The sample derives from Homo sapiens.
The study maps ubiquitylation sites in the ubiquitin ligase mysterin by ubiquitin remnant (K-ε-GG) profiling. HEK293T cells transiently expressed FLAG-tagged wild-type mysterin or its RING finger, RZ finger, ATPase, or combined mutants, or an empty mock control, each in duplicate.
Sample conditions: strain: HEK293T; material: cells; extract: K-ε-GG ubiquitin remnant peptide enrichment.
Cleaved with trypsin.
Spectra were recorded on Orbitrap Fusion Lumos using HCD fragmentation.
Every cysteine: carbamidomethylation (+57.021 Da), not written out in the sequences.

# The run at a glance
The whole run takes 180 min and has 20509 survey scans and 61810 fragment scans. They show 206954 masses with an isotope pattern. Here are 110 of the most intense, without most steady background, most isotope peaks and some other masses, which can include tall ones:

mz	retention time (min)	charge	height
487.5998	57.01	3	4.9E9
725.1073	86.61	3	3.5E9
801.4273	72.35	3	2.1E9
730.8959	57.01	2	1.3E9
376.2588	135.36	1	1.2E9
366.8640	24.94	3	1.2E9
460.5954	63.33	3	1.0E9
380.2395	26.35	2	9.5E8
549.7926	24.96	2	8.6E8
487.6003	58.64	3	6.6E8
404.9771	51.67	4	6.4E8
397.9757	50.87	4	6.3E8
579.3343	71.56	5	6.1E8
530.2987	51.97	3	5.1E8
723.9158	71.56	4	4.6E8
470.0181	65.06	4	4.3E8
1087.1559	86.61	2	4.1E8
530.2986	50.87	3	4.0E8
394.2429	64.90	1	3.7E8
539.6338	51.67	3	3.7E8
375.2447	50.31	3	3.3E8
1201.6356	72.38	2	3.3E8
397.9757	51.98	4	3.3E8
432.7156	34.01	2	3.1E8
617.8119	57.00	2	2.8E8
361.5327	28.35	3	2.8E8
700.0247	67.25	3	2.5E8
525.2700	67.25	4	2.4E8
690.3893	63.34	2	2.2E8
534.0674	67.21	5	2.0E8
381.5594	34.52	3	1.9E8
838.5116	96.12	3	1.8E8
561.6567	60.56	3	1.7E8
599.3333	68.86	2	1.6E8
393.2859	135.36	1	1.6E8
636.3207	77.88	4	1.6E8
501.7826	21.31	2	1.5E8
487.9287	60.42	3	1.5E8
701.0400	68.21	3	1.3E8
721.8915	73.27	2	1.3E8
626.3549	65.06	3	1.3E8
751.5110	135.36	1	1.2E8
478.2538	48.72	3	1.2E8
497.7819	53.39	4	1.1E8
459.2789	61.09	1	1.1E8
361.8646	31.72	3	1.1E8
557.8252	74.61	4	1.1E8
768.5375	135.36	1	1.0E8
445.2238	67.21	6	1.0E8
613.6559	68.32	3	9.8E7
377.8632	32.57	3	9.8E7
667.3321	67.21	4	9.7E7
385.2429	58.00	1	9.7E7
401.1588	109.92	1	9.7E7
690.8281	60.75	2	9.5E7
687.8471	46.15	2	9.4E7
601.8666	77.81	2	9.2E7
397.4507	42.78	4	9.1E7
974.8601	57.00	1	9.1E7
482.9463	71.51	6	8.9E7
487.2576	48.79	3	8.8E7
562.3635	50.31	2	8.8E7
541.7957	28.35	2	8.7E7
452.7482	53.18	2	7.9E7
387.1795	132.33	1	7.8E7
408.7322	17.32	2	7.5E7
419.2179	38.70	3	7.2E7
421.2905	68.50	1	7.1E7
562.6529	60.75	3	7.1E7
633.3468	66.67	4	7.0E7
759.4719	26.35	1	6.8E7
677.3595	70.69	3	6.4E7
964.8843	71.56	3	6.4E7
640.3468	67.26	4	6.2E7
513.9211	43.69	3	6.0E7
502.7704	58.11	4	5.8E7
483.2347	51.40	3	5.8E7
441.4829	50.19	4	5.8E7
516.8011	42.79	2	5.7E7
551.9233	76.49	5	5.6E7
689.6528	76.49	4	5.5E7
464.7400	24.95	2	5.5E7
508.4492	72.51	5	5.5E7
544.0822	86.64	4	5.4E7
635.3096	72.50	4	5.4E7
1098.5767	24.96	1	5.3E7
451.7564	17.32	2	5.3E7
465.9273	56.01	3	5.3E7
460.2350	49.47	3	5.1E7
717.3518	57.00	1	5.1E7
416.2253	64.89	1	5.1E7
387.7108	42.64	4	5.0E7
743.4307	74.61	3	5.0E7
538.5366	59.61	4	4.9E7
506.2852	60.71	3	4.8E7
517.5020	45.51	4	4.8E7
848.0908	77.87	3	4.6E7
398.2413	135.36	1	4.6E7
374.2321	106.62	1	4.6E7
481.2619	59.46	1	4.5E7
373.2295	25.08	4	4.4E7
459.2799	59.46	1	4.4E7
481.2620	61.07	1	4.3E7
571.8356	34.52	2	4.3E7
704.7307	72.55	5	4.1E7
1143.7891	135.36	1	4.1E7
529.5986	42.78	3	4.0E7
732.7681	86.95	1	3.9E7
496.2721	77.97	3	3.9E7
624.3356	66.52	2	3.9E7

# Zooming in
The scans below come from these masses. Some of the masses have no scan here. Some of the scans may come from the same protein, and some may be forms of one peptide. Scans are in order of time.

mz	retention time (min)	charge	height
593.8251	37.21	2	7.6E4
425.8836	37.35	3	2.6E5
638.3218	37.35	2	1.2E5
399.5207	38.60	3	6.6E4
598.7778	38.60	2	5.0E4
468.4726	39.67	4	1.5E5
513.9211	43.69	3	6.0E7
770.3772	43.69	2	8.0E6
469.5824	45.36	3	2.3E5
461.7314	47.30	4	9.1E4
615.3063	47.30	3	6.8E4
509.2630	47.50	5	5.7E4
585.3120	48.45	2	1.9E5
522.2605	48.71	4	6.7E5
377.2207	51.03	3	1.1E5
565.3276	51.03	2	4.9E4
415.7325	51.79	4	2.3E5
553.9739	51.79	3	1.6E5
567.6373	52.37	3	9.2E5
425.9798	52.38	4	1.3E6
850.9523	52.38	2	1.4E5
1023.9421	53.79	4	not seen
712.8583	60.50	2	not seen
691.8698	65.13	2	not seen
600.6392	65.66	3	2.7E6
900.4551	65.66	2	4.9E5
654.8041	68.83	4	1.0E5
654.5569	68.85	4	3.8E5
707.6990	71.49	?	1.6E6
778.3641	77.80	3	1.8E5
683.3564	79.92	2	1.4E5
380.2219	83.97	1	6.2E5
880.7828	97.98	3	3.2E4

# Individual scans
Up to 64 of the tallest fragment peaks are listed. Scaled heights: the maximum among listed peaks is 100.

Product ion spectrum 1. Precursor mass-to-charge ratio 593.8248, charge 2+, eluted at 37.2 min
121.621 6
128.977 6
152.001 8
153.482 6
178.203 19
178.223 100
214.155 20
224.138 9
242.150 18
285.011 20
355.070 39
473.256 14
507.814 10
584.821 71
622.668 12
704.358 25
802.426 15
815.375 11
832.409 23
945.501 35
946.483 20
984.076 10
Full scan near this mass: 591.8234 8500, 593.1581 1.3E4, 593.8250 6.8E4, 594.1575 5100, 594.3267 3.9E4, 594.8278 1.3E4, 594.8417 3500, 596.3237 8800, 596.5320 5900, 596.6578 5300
Peak labels: 704.358 = y5; 832.409 = y6 +Q; 945.501 = y7 +L; 473.256 = y7++; 242.150 = b2 +QL; 224.138 = b2-H2O; 214.155 = a2; 584.821 = p-H2O++
ID: QLLQDEK(gg)AK
Posterior probability: 0.60
Close rivals: QLLQDEKAK(gg) 0.30
These differ only in where the modification sits.

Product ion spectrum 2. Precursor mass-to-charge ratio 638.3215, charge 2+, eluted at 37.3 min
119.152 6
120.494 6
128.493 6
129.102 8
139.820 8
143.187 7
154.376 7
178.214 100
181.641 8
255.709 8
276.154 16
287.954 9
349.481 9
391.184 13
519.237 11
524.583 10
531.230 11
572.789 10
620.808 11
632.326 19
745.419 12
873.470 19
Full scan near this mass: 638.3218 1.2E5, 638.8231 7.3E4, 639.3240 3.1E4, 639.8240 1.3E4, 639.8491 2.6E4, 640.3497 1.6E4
Peak labels: 276.154 = y2 +EK; 391.184 = y3 +D; 519.237 = y4 +Q; 632.326 = y5 +L; 745.419 = y6 +L; 873.470 = y7 +Q; 531.230 = b3 +CK(gg)Q; 129.102 = y1-H2O
ID: CK(gg)QLLQDEK
Posterior probability: 0.99
Close rivals: none

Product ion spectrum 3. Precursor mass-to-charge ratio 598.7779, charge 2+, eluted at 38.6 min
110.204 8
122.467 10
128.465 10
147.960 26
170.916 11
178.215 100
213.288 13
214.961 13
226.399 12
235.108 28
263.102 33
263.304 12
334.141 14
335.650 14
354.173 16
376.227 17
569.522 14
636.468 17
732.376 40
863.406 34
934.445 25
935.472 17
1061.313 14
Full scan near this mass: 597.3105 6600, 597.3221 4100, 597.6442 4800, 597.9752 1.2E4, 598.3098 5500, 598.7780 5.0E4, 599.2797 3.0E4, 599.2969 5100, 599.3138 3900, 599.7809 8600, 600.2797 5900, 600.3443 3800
Peak labels: 732.376 = y5; 863.406 = y6 +M; 934.445 = y7 +A; 263.102 = b2 +DF; 334.141 = b3 +A; 235.108 = a2
ID: DFAMSK(gg)NNR
Posterior probability: 0.90
Close rivals: none

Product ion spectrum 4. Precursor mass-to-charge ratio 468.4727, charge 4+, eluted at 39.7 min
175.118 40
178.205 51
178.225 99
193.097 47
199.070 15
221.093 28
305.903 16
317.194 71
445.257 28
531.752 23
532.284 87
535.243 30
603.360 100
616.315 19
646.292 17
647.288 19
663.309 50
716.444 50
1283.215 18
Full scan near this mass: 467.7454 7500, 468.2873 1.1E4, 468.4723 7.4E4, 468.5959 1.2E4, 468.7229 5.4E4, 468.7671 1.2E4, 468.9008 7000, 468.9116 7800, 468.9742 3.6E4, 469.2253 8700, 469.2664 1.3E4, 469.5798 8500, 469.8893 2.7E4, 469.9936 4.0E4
Peak labels: 175.118 = y1 +R; 317.194 = y3 +AA; 445.257 = y4 +Q; 532.284 = y5 +S; 535.243 = b4; 663.309 = b5 +Q; 646.292 = b5-NH3
ID: KQYDQFGDDK(gg)SQAAR
Posterior probability: 0.90
Close rivals: none

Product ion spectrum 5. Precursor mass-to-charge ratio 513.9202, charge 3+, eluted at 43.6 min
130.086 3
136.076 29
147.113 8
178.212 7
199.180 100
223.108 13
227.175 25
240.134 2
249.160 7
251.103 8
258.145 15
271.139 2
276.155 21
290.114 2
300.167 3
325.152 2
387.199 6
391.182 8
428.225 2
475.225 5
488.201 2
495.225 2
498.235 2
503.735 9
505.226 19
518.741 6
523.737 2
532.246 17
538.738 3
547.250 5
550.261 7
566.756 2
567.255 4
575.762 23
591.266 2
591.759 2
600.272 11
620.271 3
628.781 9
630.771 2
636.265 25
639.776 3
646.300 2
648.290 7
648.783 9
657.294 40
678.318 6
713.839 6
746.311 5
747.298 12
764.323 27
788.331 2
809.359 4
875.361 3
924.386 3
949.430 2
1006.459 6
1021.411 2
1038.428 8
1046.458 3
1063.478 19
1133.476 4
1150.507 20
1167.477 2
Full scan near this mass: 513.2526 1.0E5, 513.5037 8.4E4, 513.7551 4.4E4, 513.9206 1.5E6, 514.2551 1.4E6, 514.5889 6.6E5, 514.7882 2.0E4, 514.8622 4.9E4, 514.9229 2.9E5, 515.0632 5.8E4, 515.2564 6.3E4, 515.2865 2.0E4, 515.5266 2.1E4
Peak labels: 147.113 = y1 +K; 276.155 = y2 +E; 391.182 = y3 +D; 505.226 = y4 +N; 636.265 = y5 +M; 764.323 = y6 +Q; 1006.459 = y7 +K(gg); 503.735 = y7++; 1063.478 = y8 +G; 532.246 = y8++; 1150.507 = y9 +S; 575.762 = y9++; 657.294 = y10++ +Y; 713.839 = y11++ +I; 227.175 = b2 +LI; 130.086 = y1-NH3; 258.145 = y2-H2O; 488.201 = y4-NH3; 746.311 = y6-H2O; 747.298 = y6-NH3; 495.225 = y7-NH3++; 1046.458 = y8-NH3; 523.737 = y8-NH3++; 566.756 = y9-H2O++; 648.290 = y10-H2O++; 648.783 = y10-NH3++; 199.180 = a2; 223.108 = YS-CO internal; 251.103 = YS internal; 300.167 = GK(gg) internal; 387.199 = SGK(gg) internal; 428.225 = GK(gg)Q internal; 550.261 = YSGK(gg) internal; 136.076 = immonium Y
ID: LIYSGK(gg)QMNDEK
Posterior probability: 0.99
Close rivals: none

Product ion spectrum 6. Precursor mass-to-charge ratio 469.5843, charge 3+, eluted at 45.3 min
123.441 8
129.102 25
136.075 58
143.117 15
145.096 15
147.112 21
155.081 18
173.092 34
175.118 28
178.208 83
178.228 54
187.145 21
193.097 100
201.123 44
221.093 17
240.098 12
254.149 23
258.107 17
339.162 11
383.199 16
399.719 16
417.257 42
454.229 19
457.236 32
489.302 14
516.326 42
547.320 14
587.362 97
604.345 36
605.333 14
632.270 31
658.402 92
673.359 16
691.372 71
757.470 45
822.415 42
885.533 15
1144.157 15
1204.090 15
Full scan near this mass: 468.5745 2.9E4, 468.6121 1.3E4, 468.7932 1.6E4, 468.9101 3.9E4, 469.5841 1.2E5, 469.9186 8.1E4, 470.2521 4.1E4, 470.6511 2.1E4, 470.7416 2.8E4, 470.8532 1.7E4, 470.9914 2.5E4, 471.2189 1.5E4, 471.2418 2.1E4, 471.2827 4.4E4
Peak labels: 175.118 = y1 +R; 417.257 = y2 +K(gg); 516.326 = y3 +V; 587.362 = y4 +A; 658.402 = y5 +A; 757.470 = y6 +V; 885.533 = y7 +Q; 221.093 = b2 +GY; 632.270 = b6-H2O; 193.097 = a2; 145.096 = TA-CO internal; 155.081 = TA-H2O internal; 173.092 = TA internal; 240.098 = EQ-H2O internal; 258.107 = EQ internal; 136.075 = immonium Y
ID: GYTAEQVAAVK(gg)R
Posterior probability: 0.99
Close rivals: none

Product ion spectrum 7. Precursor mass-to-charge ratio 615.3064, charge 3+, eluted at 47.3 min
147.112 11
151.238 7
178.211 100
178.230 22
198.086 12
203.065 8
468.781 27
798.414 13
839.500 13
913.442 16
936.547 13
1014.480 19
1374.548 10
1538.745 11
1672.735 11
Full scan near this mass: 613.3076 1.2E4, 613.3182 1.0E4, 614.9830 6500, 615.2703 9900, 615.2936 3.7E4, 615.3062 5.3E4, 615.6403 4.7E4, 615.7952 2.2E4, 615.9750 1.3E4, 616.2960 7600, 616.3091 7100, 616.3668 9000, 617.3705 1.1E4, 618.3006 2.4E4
Peak labels: 147.112 = y1 +K; 839.500 = y7; 936.547 = y8 +P; 468.781 = y8++; 203.065 = b2 +SD
ID: SDDSK(gg)SSSPELVTHLK
Posterior probability: 0.90
Close rivals: none

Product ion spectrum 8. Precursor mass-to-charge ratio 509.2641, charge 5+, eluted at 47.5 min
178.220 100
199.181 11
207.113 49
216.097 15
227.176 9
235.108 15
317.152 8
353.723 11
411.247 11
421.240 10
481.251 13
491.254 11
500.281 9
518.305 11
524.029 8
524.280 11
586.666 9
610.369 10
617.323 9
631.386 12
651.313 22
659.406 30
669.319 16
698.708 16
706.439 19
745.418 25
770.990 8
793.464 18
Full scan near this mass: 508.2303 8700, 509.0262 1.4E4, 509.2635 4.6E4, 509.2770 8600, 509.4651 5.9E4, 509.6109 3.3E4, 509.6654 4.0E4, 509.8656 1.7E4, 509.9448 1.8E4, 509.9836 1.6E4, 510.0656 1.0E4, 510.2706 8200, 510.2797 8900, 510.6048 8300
Peak labels: 411.247 = y3 +HVR; 706.439 = y6 +PVV; 353.723 = y6++; 793.464 = y7 +S; 235.108 = b2 +SF; 207.113 = a2
ID: SFSQPEAGGSHHK(gg)VSVSPVVHVR
Posterior probability: 0.60
Close rivals: none

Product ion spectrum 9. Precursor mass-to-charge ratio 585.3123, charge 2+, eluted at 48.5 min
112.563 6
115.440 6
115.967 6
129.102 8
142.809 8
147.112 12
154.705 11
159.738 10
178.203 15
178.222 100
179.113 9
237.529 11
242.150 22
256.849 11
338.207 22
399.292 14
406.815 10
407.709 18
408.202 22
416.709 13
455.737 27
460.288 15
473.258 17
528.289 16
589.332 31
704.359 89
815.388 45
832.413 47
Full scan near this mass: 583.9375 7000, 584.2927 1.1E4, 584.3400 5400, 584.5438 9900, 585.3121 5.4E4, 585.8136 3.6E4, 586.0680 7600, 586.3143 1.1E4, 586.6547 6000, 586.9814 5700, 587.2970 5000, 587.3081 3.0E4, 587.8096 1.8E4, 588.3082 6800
Peak labels: 147.112 = y1 +K; 460.288 = y3 +K(gg)A; 589.332 = y4 +E; 704.359 = y5 +D; 832.413 = y6 +Q; 416.709 = y6++; 473.258 = y7++ +L; 338.207 = b3 +(pyro)-QLL; 129.102 = y1-H2O; 815.388 = y6-NH3; 407.709 = y6-H2O++; 408.202 = y6-NH3++; 242.150 = LQ internal
ID: (pyro)-QLLQDEK(gg)AK
Posterior probability: 0.95
Close rivals: none

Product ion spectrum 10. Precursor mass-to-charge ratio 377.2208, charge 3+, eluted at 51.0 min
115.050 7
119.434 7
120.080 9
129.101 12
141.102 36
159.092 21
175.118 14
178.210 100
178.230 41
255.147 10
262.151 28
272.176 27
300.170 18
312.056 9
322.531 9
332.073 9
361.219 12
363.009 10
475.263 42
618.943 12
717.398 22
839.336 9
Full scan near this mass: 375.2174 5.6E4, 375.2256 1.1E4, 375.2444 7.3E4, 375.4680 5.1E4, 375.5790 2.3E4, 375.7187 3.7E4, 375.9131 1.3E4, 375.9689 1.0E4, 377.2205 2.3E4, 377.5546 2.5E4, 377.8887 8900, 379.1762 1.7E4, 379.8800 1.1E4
Peak labels: 175.118 = y1 +R; 262.151 = y2 +S; 361.219 = y3 +V; 475.263 = y4 +N; 717.398 = y5 +K(gg); 300.170 = b2 +LW; 272.176 = a2; 159.092 = immonium W
ID: LWLK(gg)NVSR
Posterior probability: 0.99
Close rivals: none

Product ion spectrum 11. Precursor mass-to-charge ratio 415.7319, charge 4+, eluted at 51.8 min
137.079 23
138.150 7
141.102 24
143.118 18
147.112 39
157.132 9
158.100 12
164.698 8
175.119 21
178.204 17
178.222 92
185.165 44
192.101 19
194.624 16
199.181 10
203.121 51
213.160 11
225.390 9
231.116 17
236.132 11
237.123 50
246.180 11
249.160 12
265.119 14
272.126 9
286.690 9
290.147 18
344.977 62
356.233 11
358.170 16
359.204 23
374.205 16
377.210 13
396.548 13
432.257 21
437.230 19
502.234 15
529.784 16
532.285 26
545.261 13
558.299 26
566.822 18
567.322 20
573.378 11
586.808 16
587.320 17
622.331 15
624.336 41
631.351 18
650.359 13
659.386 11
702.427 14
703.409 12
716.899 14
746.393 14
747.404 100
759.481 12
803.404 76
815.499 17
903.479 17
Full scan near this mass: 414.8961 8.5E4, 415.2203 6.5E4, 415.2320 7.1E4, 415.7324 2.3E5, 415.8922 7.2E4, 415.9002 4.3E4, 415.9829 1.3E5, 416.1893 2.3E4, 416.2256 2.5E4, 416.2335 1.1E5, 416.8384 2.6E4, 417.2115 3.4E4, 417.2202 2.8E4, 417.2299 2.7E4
Peak labels: 147.112 = y1 +K; 246.180 = y2 +V; 747.404 = y6; 374.205 = y6++; 566.822 = y10++; 624.336 = y11++ +D; 143.118 = a2; 567.322 = y10++ iso1
ID: LGK(gg)DSGLKPFEQVK
Posterior probability: 0.85
Close rivals: none

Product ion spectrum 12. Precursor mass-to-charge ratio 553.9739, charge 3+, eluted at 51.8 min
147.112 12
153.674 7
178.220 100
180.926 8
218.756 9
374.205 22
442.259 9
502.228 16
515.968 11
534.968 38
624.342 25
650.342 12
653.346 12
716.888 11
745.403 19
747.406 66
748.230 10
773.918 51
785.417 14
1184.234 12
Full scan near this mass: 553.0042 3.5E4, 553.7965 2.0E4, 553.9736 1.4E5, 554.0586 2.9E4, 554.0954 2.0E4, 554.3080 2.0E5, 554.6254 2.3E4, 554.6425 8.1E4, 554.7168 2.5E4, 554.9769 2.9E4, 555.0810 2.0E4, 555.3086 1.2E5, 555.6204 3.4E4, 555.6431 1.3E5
Same neutral mass as scan 11, at another charge and at about the same time. The peaks in common include scan 11's y1, y6, y6++ and y11++.
Peak labels: 147.112 = y1 +K; 650.342 = y5; 747.406 = y6 +P; 374.205 = y6++; 624.342 = y11++; 745.403 = y12++ +K(gg); 773.918 = y13++ +G; 785.417 = b7; 502.228 = GK(gg)DS internal
ID: LGK(gg)DSGLKPFEQVK
Posterior probability: 0.90
Close rivals: LGKDSGLK(gg)PFEQVK 0.05
These differ only in where the modification sits.

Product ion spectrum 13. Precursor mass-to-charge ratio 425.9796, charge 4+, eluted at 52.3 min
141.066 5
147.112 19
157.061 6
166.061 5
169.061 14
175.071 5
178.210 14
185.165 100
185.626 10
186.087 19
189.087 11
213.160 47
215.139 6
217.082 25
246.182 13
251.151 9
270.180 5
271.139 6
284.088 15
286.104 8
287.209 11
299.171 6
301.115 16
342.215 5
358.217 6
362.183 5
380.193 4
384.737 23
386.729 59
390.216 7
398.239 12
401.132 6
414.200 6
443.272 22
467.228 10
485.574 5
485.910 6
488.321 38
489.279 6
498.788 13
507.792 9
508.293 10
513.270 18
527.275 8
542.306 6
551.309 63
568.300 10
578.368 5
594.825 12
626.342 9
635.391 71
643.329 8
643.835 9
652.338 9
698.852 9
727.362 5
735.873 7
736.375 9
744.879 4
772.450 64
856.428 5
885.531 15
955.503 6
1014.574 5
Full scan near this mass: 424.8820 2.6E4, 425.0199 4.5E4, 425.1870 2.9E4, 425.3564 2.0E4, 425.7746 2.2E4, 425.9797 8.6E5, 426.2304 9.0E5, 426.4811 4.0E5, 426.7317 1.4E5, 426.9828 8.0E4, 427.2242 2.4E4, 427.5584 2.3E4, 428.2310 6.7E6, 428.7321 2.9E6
Peak labels: 147.112 = y1 +K; 246.182 = y2 +V; 488.321 = y3 +K(gg); 635.391 = y4 +F; 772.450 = y5 +H; 386.729 = y5++; 885.531 = y6 +I; 443.272 = y6++; 1014.574 = y7 +E; 507.792 = y7++; 551.309 = y8++ +S; 594.825 = y9++ +S; 652.338 = y10++ +D; 744.879 = y12++ +GQ; 213.160 = b2 +VI; 270.180 = b3 +G; 398.239 = b4 +Q; 513.270 = b5 +D; 485.910 = b12+++; 498.788 = y7-H2O++; 542.306 = y8-H2O++; 643.329 = y10-H2O++; 735.873 = y12-H2O++; 736.375 = y12-NH3++; 185.165 = a2; 157.061 = SS-H2O internal; 175.071 = SS internal; 186.087 = GQ internal; 189.087 = SE-CO internal; 217.082 = SE internal; 251.151 = IH internal; 299.171 = IGQ internal; 301.115 = GQD internal; 342.215 = K(gg)V internal; 362.183 = EIH-H2O internal; 380.193 = EIH internal; 390.216 = FK(gg) internal; 414.200 = IGQD internal; 467.228 = SEIH internal; 527.275 = HFK(gg) internal; 626.342 = HFK(gg)V internal; 508.293 = y7++ iso1; 643.835 = y10-H2O++ iso1
ID: VIGQDSSEIHFK(gg)VK
Posterior probability: 0.99
Close rivals: none

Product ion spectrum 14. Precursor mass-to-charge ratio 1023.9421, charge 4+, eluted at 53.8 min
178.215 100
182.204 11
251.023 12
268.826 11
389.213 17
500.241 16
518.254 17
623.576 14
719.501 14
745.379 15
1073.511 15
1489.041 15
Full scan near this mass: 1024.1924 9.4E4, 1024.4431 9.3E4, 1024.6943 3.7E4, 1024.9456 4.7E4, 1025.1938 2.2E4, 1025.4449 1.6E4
Peak labels: 389.213 = y2 +K(gg)Q; 518.254 = y3 +E; 745.379 = y6 +GAV; 1073.511 = y9 +AEQ; 500.241 = y3-H2O
ID: ETPWHGQGQGQDQDQDQDQGQGPSQESAAEQGAVEK(gg)Q
Posterior probability: 0.60
Close rivals: none

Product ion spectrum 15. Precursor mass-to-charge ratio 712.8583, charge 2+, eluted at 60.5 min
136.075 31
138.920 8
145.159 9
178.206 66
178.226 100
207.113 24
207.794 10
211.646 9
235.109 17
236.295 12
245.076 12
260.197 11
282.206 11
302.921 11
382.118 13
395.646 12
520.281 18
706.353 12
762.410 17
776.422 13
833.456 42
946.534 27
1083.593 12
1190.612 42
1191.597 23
Peak labels: 260.197 = y2 +LK; 520.281 = y4 +ME; 833.456 = y6 +AK(gg); 946.534 = y7 +L; 1190.612 = y9 +DE; 235.109 = b2 +YA; 207.113 = a2; 245.076 = DE internal; 136.075 = immonium Y
ID: YADELAK(gg)MELK
Posterior probability: 0.99
Close rivals: none

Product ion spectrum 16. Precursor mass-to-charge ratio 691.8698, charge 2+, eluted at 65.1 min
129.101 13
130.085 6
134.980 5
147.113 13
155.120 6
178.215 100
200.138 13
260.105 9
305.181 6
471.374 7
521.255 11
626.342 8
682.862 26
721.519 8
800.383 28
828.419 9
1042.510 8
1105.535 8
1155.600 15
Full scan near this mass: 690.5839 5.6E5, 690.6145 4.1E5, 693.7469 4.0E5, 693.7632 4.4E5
Peak labels: 147.113 = y1 +K; 800.383 = y6; 1042.510 = y7 +K(gg); 1155.600 = y8 +L; 129.101 = y1-H2O; 130.085 = y1-NH3; 1105.535 = b8-H2O; 200.138 = a2; 682.862 = p-H2O++
ID: QVLK(gg)YDDFLK
Posterior probability: 0.90
Close rivals: none

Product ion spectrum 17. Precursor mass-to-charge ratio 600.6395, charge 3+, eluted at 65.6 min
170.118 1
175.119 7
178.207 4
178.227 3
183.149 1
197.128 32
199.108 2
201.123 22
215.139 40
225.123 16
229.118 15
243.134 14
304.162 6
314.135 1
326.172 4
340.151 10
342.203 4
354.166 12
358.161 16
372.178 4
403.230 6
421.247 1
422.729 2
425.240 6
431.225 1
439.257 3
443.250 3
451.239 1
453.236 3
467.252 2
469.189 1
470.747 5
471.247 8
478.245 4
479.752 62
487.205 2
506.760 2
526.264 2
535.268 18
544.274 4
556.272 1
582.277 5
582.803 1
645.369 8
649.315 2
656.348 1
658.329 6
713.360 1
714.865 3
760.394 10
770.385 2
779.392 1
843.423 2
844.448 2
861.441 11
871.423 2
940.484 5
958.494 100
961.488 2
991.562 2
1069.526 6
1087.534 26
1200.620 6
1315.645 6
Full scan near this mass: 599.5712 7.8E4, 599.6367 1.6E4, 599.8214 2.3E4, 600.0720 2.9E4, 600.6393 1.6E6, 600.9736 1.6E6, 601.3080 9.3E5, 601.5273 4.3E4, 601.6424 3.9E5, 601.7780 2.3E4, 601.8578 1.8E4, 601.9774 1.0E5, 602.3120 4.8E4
Peak labels: 175.119 = y1 +R; 304.162 = y2 +E; 403.230 = y3 +V; 645.369 = y4 +K(gg); 760.394 = y5 +D; 861.441 = y6 +T; 431.225 = y6++; 958.494 = y7 +P; 479.752 = y7++; 1087.534 = y8 +E; 544.274 = y8++; 1200.620 = y9 +I; 1315.645 = y10 +D; 658.329 = y10++; 714.865 = y11++ +I; 779.392 = y12++ +E; 243.134 = b2 +EI; 372.178 = b3 +E; 843.423 = y6-H2O; 940.484 = y7-H2O; 470.747 = y7-H2O++; 1069.526 = y8-H2O; 535.268 = y8-H2O++; 649.315 = y10-H2O++; 770.385 = y12-H2O++; 225.123 = b2-H2O; 354.166 = b3-H2O; 467.252 = b4-H2O; 582.277 = b5-H2O; 215.139 = a2; 199.108 = PT internal; 201.123 = ID-CO internal; 229.118 = ID internal; 314.135 = PTD internal; 340.151 = EID-H2O internal; 342.203 = IDI internal; 358.161 = EID internal; 471.247 = IEID internal; 556.272 = PTDK(gg) internal
ID: EIEIDIEPTDK(gg)VER
Posterior probability: 0.99
Close rivals: none

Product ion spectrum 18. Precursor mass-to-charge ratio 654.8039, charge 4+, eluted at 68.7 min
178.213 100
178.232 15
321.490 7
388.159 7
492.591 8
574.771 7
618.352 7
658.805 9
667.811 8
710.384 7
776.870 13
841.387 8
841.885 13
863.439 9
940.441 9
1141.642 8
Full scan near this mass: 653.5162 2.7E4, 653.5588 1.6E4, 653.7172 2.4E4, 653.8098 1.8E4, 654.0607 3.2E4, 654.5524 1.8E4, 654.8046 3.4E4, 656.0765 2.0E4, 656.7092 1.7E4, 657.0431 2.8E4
Peak labels: 940.441 = y8; 574.771 = y10++ +AH; 667.811 = y11++ +W; 776.870 = y13++ +FA; 841.387 = y14++ +E; 658.805 = y11-H2O++; 841.885 = y14++ iso1
ID: NK(gg)SFGSAQEFAWAHDSSEYAIR selected as M+1
Posterior probability: 0.60
Close rivals: none

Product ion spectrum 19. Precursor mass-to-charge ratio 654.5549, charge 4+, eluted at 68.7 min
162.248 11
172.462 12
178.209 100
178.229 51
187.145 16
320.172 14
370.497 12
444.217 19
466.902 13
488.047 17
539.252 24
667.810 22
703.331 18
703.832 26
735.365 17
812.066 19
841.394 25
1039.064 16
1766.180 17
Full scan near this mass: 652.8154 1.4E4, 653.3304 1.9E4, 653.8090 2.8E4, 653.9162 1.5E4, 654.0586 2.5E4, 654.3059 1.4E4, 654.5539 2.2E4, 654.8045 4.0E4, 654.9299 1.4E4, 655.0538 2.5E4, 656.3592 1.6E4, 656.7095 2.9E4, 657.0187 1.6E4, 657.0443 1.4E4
Peak labels: 539.252 = y9++; 667.810 = y11++ +WA; 703.331 = y12++ +A; 841.394 = y14++ +EF; 444.217 = b3 +NK(gg)S; 703.832 = y12++ iso1
ID: NK(gg)SFGSAQEFAWAHDSSEYAIR
Posterior probability: 0.60
Close rivals: none

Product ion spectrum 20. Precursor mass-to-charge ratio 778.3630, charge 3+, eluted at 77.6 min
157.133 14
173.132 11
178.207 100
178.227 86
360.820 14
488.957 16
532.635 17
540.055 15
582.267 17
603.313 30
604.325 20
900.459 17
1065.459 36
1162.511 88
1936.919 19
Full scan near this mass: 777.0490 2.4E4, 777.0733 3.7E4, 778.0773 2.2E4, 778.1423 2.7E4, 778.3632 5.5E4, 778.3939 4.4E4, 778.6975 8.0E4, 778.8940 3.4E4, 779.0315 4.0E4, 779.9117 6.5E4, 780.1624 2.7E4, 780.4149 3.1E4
Peak labels: 603.313 = y5; 1065.459 = y9; 1162.511 = y10 +P; 157.133 = a2
ID: LASIDEK(gg)NWPSDEMPDFPK
Posterior probability: 0.60
Close rivals: none

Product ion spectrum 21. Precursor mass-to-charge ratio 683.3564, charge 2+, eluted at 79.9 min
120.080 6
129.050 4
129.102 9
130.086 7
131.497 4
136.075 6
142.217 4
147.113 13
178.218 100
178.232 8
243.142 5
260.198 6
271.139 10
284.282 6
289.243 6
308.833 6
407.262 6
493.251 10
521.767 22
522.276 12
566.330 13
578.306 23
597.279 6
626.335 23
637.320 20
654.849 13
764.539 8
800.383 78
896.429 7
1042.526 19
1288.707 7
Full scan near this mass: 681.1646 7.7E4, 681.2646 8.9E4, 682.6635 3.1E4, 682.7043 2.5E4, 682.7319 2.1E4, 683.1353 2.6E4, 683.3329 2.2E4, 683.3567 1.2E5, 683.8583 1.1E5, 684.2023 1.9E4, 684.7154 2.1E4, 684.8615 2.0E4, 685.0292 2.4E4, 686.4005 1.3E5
Compared with scan 16, this peptide measures about 17.03 Da lighter. Recurring here: scan 16's y1, y6 and y7.
Peak labels: 147.113 = y1 +K; 260.198 = y2 +L; 407.262 = y3 +F; 637.320 = y5 +DD; 800.383 = y6 +Y; 1042.526 = y7 +K(gg); 521.767 = y7++; 578.306 = y8++ +L; 566.330 = b4; 129.102 = y1-H2O; 130.086 = y1-NH3; 120.080 = immonium F; 136.075 = immonium Y
ID: (pyro)-QVLK(gg)YDDFLK
Posterior probability: 0.99
Close rivals: none

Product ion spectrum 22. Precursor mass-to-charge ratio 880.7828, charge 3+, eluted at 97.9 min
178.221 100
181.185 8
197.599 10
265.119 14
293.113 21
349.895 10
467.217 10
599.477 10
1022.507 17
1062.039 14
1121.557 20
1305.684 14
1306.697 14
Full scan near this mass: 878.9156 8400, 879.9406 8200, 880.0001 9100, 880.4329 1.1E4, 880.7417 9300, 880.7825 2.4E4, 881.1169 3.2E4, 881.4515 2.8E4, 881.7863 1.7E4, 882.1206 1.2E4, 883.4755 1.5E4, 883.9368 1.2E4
Peak labels: 467.217 = y3 +EYR; 1022.507 = y7; 1121.557 = y8 +V; 1305.684 = y10 +AI; 293.113 = b2 +EY; 265.119 = a2; 1306.697 = y10 iso1
ID: EYLLGSTAEEK(gg)AIVQQWLEYR
Posterior probability: 0.90
Close rivals: none

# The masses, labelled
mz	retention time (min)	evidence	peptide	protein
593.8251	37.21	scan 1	QLLQDEK(gg)AK (site uncertain)	TAX1BP1
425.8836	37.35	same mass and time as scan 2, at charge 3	CK(gg)QLLQDEK	TAX1BP1
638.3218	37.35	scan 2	CK(gg)QLLQDEK	TAX1BP1
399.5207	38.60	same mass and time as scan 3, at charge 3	DFAMSK(gg)NNR	HNRNPLL
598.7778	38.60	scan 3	DFAMSK(gg)NNR	HNRNPLL
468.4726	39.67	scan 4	KQYDQFGDDK(gg)SQAAR	DNAJB12
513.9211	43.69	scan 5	LIYSGK(gg)QMNDEK	NEDD8
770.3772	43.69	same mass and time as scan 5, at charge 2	LIYSGK(gg)QMNDEK	NEDD8
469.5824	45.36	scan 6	GYTAEQVAAVK(gg)R	DNAJB12
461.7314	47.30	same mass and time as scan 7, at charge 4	SDDSK(gg)SSSPELVTHLK	ARHGAP1
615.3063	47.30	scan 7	SDDSK(gg)SSSPELVTHLK	ARHGAP1
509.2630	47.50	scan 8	SFSQPEAGGSHHK(gg)VSVSPVVHVR (uncertain)	HNRNPLL, if the peptide is right
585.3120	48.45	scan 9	(pyro)-QLLQDEK(gg)AK	TAX1BP1
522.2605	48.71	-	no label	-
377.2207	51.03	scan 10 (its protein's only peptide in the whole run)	LWLK(gg)NVSR	THAP11 (rests on one peptide)
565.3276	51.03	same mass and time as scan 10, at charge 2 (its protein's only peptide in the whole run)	LWLK(gg)NVSR	THAP11 (rests on one peptide)
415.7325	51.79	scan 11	LGK(gg)DSGLKPFEQVK	ACSL1
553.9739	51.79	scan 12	LGK(gg)DSGLKPFEQVK (site uncertain)	ACSL1
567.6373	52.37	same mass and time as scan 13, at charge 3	VIGQDSSEIHFK(gg)VK	SUMO1 (or a close relative)
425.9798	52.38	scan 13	VIGQDSSEIHFK(gg)VK	SUMO1 (or a close relative)
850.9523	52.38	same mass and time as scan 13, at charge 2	VIGQDSSEIHFK(gg)VK	SUMO1 (or a close relative)
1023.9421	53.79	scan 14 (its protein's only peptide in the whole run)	ETPWHGQGQGQDQDQDQDQGQGPSQESAAEQGAVEK(gg)Q (uncertain)	SYPL2, if the peptide is right (rests on one peptide)
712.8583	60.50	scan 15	YADELAK(gg)MELK	TAX1BP1
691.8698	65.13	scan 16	QVLK(gg)YDDFLK	ARHGAP1
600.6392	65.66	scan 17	EIEIDIEPTDK(gg)VER	NEDD8
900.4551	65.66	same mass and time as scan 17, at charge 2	EIEIDIEPTDK(gg)VER	NEDD8
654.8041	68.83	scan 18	NK(gg)SFGSAQEFAWAHDSSEYAIR selected as M+1 (uncertain)	COPB2, if the peptide is right
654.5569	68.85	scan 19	NK(gg)SFGSAQEFAWAHDSSEYAIR (uncertain)	COPB2, if the peptide is right
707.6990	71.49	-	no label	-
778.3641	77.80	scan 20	LASIDEK(gg)NWPSDEMPDFPK (uncertain)	ARHGAP1, if the peptide is right
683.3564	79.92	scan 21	(pyro)-QVLK(gg)YDDFLK	ARHGAP1
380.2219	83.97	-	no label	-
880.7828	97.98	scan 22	EYLLGSTAEEK(gg)AIVQQWLEYR	EEF1E1

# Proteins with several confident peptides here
- Scans 1, 2, 9 and 15: 3 peptides of Tax1-binding protein 1 (TAX1BP1, Q86VP1). These scans cover residues 541-551 and 555-565 of its 789 residues.
- Scans 4 and 6: 2 peptides of DnaJ homolog subfamily B member 12 (DNAJB12, Q9NXW2). These scans cover residues 93-104 and 168-182 of its 375 residues.
- Scans 5 and 17: 2 peptides of Ubiquitin-like protein NEDD8 (NEDD8, Q15843). These scans cover residues 12-25 and 43-54 of its 81 residues.
- Scans 7, 16 and 21: 2 peptides of Rho GTPase-activating protein 1 (ARHGAP1, Q07960). These scans cover residues 44-59 and 209-218 of its 439 residues. Scan 20 may belong here too.